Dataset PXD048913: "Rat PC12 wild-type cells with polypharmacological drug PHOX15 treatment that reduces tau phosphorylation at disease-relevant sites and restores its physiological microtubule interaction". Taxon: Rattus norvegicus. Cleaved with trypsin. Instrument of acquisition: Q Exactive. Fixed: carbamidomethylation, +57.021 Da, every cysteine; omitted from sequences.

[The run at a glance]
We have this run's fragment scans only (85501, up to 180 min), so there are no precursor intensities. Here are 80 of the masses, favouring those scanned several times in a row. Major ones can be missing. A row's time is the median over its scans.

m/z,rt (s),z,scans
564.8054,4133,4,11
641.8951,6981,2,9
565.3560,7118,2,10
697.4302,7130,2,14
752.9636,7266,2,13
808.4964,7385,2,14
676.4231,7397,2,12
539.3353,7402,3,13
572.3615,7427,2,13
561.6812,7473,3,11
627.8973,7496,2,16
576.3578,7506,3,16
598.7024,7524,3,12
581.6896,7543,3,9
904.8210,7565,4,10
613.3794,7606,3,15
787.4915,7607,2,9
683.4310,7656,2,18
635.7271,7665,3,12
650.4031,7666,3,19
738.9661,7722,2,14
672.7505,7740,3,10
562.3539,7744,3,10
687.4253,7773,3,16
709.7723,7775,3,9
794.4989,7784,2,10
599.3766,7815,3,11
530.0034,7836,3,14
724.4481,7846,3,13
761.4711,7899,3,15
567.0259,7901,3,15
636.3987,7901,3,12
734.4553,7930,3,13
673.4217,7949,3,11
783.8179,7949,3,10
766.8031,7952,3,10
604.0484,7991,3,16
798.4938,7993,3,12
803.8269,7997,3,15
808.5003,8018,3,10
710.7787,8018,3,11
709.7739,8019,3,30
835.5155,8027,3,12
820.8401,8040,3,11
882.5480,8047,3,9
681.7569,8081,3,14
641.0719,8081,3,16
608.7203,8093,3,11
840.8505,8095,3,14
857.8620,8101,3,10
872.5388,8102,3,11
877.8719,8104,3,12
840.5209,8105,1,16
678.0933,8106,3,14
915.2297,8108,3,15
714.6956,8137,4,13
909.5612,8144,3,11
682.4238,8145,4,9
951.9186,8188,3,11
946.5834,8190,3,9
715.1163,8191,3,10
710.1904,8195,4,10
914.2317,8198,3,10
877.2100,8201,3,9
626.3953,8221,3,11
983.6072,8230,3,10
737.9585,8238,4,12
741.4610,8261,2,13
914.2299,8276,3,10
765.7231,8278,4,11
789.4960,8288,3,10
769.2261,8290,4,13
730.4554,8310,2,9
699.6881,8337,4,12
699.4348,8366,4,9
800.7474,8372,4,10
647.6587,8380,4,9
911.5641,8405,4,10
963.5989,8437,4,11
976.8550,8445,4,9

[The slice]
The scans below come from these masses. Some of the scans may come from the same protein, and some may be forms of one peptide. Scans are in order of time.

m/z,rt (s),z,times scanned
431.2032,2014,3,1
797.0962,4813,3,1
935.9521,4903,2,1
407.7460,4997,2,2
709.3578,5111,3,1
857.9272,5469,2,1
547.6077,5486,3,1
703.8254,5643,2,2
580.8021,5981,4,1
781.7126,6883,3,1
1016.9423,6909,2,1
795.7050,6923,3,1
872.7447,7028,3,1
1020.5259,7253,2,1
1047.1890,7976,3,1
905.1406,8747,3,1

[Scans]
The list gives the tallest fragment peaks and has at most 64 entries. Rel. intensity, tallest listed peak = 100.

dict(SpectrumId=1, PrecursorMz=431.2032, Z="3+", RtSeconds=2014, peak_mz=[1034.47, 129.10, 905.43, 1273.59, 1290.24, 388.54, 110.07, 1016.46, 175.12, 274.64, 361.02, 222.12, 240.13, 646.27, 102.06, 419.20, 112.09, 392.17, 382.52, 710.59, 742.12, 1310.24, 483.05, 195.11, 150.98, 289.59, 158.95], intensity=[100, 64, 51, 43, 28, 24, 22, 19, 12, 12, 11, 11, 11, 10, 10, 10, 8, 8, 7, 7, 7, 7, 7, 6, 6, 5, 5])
Proposed sequence: no reliable match

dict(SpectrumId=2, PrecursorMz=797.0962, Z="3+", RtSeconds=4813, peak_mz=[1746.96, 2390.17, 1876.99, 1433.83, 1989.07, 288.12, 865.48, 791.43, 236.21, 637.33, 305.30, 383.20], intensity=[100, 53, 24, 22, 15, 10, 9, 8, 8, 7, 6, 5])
Proposed sequence: EASLLEPTDKQPAAGLPGRPVSR
Probability correct: 60%
Not ruled out: something else (40%)
Marked peaks: 1746.96: y17, 1433.83: y14, 1989.07: y19, 288.12: b3, 865.48: y17-NH3++, 791.43: p-NH3+++, 383.20: b4-H2O

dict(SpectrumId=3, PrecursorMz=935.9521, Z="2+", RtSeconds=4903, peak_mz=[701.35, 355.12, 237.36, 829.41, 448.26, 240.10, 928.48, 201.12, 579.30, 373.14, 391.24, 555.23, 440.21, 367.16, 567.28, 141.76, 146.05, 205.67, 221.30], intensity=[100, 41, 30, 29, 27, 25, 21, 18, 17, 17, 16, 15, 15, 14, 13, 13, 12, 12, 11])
Proposed sequence: EQDLEGATVVGAPAEEQK
Probability correct: 60%
Not ruled out: something else (40%)
Marked peaks: 701.35: y6, 355.12: b3-H2O, 829.41: y8, 240.10: b2-H2O, 928.48: y9, 201.12: internal TV, 373.14: b3

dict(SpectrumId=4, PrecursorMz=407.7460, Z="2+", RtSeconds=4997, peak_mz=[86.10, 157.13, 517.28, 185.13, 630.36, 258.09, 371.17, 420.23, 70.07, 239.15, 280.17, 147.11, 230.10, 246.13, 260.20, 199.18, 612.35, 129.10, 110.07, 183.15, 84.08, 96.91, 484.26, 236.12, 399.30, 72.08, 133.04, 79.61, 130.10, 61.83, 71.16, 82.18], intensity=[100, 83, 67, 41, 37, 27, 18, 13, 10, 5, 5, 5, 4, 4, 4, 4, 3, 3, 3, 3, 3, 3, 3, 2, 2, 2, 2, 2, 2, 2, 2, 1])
Proposed sequence: AIIPCIK
Probability correct: 50%
Not ruled out: AILPCIK (50%)
Marked peaks, taking the likeliest candidate: 86.10: Imm-L/I, 157.13: a2, 517.28: y4, 185.13: b2, 630.36: y5, 258.09: internal PC, 371.17: internal IPC, 420.23: y3, 70.07: Imm-P, 147.11: y1, 230.10: internal PC-CO, 260.20: y2, 129.10: y1-H2O, 84.08: Imm-K-NH3, 484.26: internal IIPC, 133.04: Imm-C(cam)

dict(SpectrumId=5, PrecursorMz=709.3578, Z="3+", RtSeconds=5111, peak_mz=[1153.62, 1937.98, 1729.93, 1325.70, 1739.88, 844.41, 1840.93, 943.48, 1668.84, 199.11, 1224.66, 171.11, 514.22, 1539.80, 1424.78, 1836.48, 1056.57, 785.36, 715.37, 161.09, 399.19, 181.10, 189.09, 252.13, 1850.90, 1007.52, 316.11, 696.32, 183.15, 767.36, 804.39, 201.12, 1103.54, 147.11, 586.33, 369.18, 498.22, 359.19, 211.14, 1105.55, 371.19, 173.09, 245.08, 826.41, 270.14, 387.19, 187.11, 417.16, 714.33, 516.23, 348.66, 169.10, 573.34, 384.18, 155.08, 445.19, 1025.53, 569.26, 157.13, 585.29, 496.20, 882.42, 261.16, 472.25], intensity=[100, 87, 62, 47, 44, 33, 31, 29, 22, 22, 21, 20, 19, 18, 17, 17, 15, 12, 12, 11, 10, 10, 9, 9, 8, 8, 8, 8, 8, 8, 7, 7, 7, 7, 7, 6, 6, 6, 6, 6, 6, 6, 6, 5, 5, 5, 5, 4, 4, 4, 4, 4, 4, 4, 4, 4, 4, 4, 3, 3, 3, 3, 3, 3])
Proposed sequence: STPTAEDVTAPLVEERAPDK
Probability correct: 99%
Marked peaks: 1153.62: y10, 1937.98: y18, 1325.70: y12, 1739.88: y16, 844.41: y7, 1840.93: y17, 943.48: y8, 1668.84: y15, 199.11: internal TP, 1224.66: y11, 171.11: internal TP-CO, 514.22: internal PTAED, 1539.80: y14, 1424.78: y13, 1056.57: y9, 715.37: y6, 161.09: a2, 399.19: internal PTAE, 181.10: internal TP-H2O, 189.09: b2, 252.13: internal PTA-H2O, 316.11: internal AED, 183.15: internal PL-CO, 201.12: internal VT, 147.11: y1, 586.33: y5, 369.18: b4-H2O, 359.19: y3, 211.14: internal PL, 371.19: internal TPTA, 173.09: internal TA, 245.08: internal ED, 826.41: y7-H2O, 270.14: internal PTA, 387.19: b4, 417.16: internal TAED, 169.10: internal AP, 155.08: internal TA-H2O, 445.19: internal EDVT, 569.26: b6-H2O, 472.25: y8++

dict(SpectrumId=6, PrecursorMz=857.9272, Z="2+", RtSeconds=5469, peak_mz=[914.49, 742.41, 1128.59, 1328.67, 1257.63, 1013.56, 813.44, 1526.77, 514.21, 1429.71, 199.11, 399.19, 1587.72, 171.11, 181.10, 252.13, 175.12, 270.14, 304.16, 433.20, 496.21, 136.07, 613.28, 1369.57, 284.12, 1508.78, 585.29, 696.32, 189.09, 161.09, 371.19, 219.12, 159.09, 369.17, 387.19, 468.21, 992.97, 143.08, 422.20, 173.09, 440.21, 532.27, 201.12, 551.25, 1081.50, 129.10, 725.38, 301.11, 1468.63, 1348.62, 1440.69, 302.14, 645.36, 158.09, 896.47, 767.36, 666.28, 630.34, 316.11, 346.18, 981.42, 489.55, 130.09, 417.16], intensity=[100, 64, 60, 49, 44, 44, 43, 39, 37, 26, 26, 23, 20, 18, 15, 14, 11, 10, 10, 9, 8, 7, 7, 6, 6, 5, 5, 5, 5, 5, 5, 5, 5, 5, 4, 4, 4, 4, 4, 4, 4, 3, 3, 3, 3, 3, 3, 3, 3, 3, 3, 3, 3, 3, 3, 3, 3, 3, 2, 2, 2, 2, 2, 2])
Relative to scan 5, this peptide measures about 411.21 Da lighter. Shared peaks include that scan's b2 and b4. Shifted by that mass: that scan's y5 to 175.12 (y1 here), y6 to 304.16 (y2 here), y7 to 433.20 (y3 here), y8 to 532.27 (y4 here), y9 to 645.36 (y5 here).
Proposed sequence: STPTAEDVTAPLVEER
Probability correct: 99%
Marked peaks: 914.49: y8, 742.41: y6, 1128.59: y10, 1328.67: y12, 1257.63: y11, 1013.56: y9, 813.44: y7, 1526.77: y14, 514.21: internal PTAED, 1429.71: y13, 199.11: internal TP, 399.19: internal PTAE, 171.11: internal TP-CO, 181.10: internal TP-H2O, 252.13: internal PTA-H2O, 175.12: y1, 270.14: internal PTA, 304.16: y2, 433.20: y3, 613.28: internal PTAEDV, 284.12: internal TAE-H2O, 1508.78: y14-H2O, 189.09: b2, 161.09: a2, 371.19: internal TPTA, 369.17: b4-H2O, 387.19: b4, 173.09: internal TA, 440.21: b5-H2O, 532.27: y4, 201.12: internal VT, 725.38: y6-NH3, 302.14: internal TAE, 645.36: y5, 158.09: y1-NH3, 896.47: y8-H2O, 316.11: internal AED, 417.16: internal TAED

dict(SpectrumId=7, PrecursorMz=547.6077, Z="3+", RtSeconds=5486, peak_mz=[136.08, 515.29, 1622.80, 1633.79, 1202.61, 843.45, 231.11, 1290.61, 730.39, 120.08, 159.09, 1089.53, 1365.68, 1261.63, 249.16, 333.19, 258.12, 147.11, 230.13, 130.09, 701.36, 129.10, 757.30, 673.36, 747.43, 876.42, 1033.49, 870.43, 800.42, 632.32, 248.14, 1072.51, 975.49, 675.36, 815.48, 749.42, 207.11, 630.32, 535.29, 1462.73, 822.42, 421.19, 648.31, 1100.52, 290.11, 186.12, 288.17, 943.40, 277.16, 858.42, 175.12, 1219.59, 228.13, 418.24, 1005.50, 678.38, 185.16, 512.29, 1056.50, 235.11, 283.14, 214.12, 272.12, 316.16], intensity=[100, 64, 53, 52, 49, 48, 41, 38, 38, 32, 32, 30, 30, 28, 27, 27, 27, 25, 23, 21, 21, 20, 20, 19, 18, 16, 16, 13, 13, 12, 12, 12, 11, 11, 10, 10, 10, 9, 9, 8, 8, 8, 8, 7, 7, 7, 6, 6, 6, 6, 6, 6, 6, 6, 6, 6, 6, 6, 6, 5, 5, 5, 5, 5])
Proposed sequence: QFYINVEREEWK
Probability correct: 99%
Marked peaks: 136.08: Imm-Y, 1202.61: y9, 1290.61: b10-H2O, 120.08: Imm-F, 159.09: Imm-W, 1089.53: y8, 1365.68: y10, 249.16: internal YI-CO, 333.19: y2, 258.12: b2-H2O, 147.11: y1, 130.09: y1-NH3, 129.10: y1-H2O, 876.42: y6, 248.14: a2, 1072.51: y8-NH3, 975.49: y7, 421.19: b3-H2O, 648.31: b5-H2O, 186.12: internal NV-CO, 277.16: internal YI, 228.13: internal IN, 214.12: internal NV, 316.16: y2-NH3

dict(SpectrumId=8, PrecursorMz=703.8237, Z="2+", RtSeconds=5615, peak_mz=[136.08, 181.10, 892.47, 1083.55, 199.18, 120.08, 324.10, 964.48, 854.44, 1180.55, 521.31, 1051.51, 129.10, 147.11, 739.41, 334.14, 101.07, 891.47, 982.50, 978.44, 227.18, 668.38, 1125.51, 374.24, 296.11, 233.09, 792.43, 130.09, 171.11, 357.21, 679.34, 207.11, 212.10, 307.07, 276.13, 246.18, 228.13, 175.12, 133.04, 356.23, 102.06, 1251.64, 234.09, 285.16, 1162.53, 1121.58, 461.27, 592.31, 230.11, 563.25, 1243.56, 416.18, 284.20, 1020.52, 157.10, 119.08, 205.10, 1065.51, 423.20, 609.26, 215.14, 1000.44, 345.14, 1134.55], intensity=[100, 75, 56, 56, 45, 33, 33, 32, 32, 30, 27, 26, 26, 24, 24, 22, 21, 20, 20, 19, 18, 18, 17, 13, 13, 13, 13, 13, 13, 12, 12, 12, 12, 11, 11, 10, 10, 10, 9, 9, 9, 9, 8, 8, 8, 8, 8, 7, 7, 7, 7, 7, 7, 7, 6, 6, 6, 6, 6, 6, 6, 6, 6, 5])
Proposed sequence: YCTQDAFFQVK
Probability correct: 99%
Marked peaks: 136.08: Imm-Y, 1083.55: y9, 120.08: Imm-F, 324.10: b2, 854.44: y7, 521.31: y4, 129.10: y1-H2O, 147.11: y1, 739.41: y6, 334.14: internal DAF, 101.07: Imm-Q, 982.50: y8, 668.38: y5, 374.24: y3, 296.11: a2, 130.09: y1-NH3, 357.21: y3-NH3, 212.10: internal TQ-H2O, 276.13: internal FQ, 246.18: y2, 228.13: internal QV, 133.04: Imm-C(cam), 356.23: y3-H2O, 230.11: internal TQ, 416.18: internal TQDA, 423.20: internal FFQ, 345.14: internal TQD

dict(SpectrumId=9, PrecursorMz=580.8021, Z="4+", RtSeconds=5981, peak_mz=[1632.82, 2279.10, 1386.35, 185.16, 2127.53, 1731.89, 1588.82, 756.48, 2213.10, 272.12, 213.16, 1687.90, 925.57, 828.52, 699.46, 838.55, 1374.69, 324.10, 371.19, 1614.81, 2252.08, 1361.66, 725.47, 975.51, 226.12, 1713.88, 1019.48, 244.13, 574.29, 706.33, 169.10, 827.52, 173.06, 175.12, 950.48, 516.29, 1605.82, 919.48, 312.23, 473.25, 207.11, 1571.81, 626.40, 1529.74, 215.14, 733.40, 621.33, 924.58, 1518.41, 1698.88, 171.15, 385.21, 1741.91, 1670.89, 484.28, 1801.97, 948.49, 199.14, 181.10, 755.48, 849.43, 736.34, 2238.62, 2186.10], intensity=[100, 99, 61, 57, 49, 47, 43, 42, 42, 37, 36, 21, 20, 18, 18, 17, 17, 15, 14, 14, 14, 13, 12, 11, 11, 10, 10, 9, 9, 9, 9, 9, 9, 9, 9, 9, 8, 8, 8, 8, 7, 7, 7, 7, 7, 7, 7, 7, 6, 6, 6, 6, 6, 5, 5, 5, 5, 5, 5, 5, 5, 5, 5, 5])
Proposed sequence: no confident match

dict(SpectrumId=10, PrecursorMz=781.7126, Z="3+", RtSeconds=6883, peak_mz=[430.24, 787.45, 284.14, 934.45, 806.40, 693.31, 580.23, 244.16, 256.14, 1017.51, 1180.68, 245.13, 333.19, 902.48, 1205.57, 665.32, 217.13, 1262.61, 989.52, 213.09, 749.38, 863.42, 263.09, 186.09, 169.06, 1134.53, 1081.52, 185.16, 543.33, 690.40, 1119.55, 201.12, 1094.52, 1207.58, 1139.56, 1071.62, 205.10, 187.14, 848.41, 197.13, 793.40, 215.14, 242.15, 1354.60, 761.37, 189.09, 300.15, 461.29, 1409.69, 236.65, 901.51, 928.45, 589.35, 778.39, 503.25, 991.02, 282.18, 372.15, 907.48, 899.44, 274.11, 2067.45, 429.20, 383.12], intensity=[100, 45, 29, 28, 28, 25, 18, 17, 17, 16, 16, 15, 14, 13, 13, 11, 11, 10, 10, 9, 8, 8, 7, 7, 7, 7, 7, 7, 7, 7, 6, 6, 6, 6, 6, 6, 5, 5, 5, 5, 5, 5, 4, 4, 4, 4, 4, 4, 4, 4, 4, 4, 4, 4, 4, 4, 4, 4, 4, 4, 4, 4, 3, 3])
Proposed sequence: ANCPHIIQFGSTDDPFLPWK
Probability correct: 99%
Marked peaks: 430.24: y3, 787.45: y6, 284.14: internal PW, 934.45: b8, 806.40: b7, 693.31: b6, 580.23: b5, 256.14: internal PW-CO, 1017.51: y8, 245.13: internal PF, 333.19: y2, 902.48: y7, 1205.57: y10, 665.32: a6, 217.13: internal PF-CO, 1262.61: y11, 213.09: internal DP, 186.09: b2, 169.06: b2-NH3, 1081.52: b9, 543.33: y4, 690.40: y5, 1207.58: b11-H2O, 205.10: internal FG, 242.15: internal IQ, 189.09: internal ST, 461.29: internal PHII, 1409.69: y12, 589.35: internal PHIIQ

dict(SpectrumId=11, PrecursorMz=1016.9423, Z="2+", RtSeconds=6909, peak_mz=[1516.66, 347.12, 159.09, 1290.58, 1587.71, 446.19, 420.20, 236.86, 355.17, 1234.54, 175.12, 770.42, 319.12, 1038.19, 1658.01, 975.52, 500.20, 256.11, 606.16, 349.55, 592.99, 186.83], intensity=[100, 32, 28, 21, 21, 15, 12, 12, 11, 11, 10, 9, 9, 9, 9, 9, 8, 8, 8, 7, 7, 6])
Proposed sequence: WCVAPEGPWVCVGDMNR
Probability correct: 90%
Marked peaks: 1516.66: y13, 347.12: b2, 159.09: Imm-W, 1290.58: y11, 1587.71: y14, 446.19: b3, 420.20: y3, 175.12: y1, 319.12: a2

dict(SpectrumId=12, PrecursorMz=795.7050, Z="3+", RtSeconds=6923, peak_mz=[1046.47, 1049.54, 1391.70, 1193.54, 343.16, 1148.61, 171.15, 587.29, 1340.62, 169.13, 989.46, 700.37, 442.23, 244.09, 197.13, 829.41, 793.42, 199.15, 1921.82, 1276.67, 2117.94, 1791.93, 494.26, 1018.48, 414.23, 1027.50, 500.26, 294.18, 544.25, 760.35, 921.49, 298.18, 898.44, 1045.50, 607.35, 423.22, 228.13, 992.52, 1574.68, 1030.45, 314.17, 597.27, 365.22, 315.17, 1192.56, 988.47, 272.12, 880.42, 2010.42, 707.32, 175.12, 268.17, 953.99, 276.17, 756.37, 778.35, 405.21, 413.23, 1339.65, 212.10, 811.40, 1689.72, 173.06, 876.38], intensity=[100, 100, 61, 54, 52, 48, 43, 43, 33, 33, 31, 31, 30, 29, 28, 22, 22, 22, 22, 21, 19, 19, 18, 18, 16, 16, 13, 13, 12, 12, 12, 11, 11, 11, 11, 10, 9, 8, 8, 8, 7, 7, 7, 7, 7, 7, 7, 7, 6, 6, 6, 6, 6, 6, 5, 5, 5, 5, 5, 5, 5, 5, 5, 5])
Proposed sequence: VPAPVTMDSFFFGCELSSHTR
Probability correct: 99%
Marked peaks: 1046.47: y9, 1193.54: y10, 587.29: y5, 1340.62: y11, 169.13: a2, 989.46: y8, 700.37: y6, 197.13: b2, 829.41: y7, 1921.82: y16, 2117.94: y18, 1027.50: b10-H2O, 500.26: y4, 544.25: internal PVTMD, 298.18: internal PVT, 898.44: b9, 1045.50: b10, 597.27: y10++, 365.22: b4, 1192.56: b11, 880.42: b9-H2O, 175.12: y1, 268.17: b3, 276.17: y2, 413.23: y3, 1339.65: b12, 811.40: b8, 1689.72: y14

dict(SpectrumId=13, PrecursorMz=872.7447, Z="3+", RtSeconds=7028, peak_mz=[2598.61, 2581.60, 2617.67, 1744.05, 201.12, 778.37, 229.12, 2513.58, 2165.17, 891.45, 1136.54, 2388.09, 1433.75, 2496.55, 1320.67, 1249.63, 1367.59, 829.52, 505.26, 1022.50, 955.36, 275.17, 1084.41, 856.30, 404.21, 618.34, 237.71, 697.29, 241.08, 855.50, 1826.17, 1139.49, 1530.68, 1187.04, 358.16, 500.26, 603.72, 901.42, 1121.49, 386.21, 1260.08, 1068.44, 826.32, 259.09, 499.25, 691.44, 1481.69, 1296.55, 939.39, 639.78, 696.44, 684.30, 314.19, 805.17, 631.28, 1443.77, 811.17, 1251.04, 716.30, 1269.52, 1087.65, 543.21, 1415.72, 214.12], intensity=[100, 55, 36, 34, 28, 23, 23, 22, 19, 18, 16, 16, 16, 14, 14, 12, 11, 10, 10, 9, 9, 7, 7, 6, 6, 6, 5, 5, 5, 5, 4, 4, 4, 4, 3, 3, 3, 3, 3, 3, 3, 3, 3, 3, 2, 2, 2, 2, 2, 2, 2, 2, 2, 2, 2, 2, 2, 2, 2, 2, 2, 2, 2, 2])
Proposed sequence: VEEEDDTEHVLALNMLCLTEGAK
Probability correct: 99%
Marked peaks: 201.12: a2, 778.37: y7, 229.12: b2, 891.45: y8, 1136.54: y10, 2388.09: y21, 1433.75: y13, 1320.67: y12, 1249.63: y11, 1367.59: b12, 505.26: y5, 1022.50: y9, 275.17: y3, 1084.41: b9, 404.21: y4, 618.34: y6, 358.16: b3, 386.21: y4-H2O, 1296.55: b11, 639.78: b11-H2O++, 684.30: b12++, 1415.72: y13-H2O

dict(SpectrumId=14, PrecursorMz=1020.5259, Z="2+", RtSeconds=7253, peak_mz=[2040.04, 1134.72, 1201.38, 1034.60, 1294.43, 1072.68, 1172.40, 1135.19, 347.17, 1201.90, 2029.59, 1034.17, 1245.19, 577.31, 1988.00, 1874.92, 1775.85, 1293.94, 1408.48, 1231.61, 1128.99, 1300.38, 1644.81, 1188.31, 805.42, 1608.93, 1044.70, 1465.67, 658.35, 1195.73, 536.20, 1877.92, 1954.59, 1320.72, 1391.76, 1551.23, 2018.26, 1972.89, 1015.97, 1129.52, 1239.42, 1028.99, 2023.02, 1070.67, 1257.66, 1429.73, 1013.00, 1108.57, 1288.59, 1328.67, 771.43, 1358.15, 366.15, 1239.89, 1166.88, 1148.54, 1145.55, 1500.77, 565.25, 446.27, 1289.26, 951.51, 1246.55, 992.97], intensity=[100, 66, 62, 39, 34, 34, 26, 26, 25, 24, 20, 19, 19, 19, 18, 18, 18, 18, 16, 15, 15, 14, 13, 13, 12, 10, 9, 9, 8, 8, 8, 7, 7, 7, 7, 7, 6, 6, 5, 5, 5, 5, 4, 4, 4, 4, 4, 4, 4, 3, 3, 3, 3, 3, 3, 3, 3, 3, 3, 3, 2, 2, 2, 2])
Proposed sequence: DYQEIAGQLGHLEAVLQR
Probability correct: 60%
Not ruled out: LHKVLEPYAPQWCRSR (10%); something else (30%)
Marked peaks, taking the likeliest candidate: 2040.04: p, 536.20: b4, 1320.72: y12, 1391.76: y13
Further peaks fit a co-eluting peptide: AQFMSLWDGLDTDHSCQVIVMGATNRPQDLDSAIMR (4+), giving 347.17: b3, 565.25: b5, 577.31: y5, 805.42: y7, 1644.81: y15, 1775.85: y16, 1874.92: y17, 1988.00: y18

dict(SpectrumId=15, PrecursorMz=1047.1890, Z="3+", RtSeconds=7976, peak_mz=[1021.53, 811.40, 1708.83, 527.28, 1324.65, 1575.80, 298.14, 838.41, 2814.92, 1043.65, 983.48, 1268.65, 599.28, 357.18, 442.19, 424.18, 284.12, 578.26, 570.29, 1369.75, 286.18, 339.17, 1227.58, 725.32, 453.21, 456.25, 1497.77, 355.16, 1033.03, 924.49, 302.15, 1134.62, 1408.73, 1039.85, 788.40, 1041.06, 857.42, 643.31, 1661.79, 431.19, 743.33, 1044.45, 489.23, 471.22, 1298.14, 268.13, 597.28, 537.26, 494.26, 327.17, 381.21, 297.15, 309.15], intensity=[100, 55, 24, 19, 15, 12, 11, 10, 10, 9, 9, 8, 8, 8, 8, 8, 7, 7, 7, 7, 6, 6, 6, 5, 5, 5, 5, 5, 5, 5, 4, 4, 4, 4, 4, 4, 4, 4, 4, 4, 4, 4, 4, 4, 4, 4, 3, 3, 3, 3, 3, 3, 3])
Proposed sequence: SVSASGVSGETTSIPGFPAEGSIPLPADFFSK
Probability correct: 90%
Marked peaks: 1021.53: y9, 811.40: y7, 1575.80: y15, 298.14: internal PAE, 599.28: internal PGFPAE, 442.19: internal PAEGS, 284.12: internal PAD, 578.26: internal PADFF, 570.29: b7-H2O, 355.16: internal PAEG, 924.49: y8, 302.15: internal PGF, 1134.62: y10, 788.40: y15++, 643.31: y5, 1661.79: b18, 431.19: internal PADF, 489.23: b6, 471.22: b6-H2O, 494.26: internal PLPAD, 327.17: b4-H2O, 381.21: y3

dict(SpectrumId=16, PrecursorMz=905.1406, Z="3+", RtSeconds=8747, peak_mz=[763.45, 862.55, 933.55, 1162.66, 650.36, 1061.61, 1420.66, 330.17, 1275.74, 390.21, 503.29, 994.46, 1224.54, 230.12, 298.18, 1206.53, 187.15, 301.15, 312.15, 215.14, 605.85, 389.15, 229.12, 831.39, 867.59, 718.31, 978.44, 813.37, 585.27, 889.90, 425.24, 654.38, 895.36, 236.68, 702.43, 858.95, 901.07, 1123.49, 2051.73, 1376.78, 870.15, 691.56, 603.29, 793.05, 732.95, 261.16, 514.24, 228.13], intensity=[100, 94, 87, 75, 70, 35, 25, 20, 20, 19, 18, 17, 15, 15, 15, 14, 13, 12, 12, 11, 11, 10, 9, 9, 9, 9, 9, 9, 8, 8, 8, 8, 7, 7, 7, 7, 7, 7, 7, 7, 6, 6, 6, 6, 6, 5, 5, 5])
Proposed sequence: LDTLCDLYETLTITQAVIFLNTR
Probability correct: 50%
Not ruled out: LDTLCDLYETLTITQAVIFINTR (50%)
Marked peaks, taking the likeliest candidate: 763.45: y6, 933.55: y8, 1162.66: y10, 650.36: y5, 1061.61: y9, 1420.66: b12-H2O, 330.17: b3, 1275.74: y11, 390.21: y3, 503.29: y4, 994.46: b8, 1224.54: b10, 230.12: internal TQ, 1206.53: b10-H2O, 187.15: internal TL-CO, 301.15: internal TQA, 312.15: b3-H2O, 215.14: internal TL, 389.15: internal LCD, 229.12: b2, 831.39: b7, 718.31: b6, 813.37: b7-H2O, 585.27: b5-H2O, 425.24: b4-H2O, 1123.49: b9, 1376.78: y12, 603.29: b5, 261.16: internal IF, 228.13: internal LN

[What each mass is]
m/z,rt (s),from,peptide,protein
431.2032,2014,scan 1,unknown,-
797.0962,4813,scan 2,EASLLEPTDKQPAAGLPGRPVSR (uncertain),"Mapt, if the peptide is right"
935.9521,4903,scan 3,EQDLEGATVVGAPAEEQK (uncertain),"Mapt, if the peptide is right"
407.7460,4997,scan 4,AIIPCIK (I or L uncertain),Eif4a1
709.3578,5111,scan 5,STPTAEDVTAPLVEERAPDK,Mapt
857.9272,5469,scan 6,STPTAEDVTAPLVEER,Mapt
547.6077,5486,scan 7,QFYINVEREEWK,Eif4a1
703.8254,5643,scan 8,YCTQDAFFQVK,Ech1
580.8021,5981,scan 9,unknown,-
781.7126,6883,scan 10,ANCPHIIQFGSTDDPFLPWK,Rbbp9
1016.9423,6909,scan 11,WCVAPEGPWVCVGDMNR,Dnase2
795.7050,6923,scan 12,VPAPVTMDSFFFGCELSSHTR,Npm3
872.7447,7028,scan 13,VEEEDDTEHVLALNMLCLTEGAK,Npm3
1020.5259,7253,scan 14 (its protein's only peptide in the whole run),DYQEIAGQLGHLEAVLQR (uncertain),"Pml, if the peptide is right (rests on one peptide)"
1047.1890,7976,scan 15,SVSASGVSGETTSIPGFPAEGSIPLPADFFSK,Mapt
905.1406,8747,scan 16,LDTLCDLYETLTITQAVIFLNTR (I or L uncertain),Eif4a1

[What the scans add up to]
- Scans 4, 7 and 16: 3 peptides of RNA helicase (Eif4a1, F7F7A6). These scans cover residues 67-73 and 253-287 of its 411 residues.
- Scans 5, 6 and 15: 3 peptides of Microtubule-associated protein tau (Mapt, P19332). These scans cover residues 57-76 and 239-270 of its 752 residues. Scans 2 and 3 may belong here too.
- Scans 12 and 13: 2 peptides of Nucleoplasmin-3 (Npm3, D3ZYK9). These scans cover residues 28-48 and 54-76 of its 173 residues.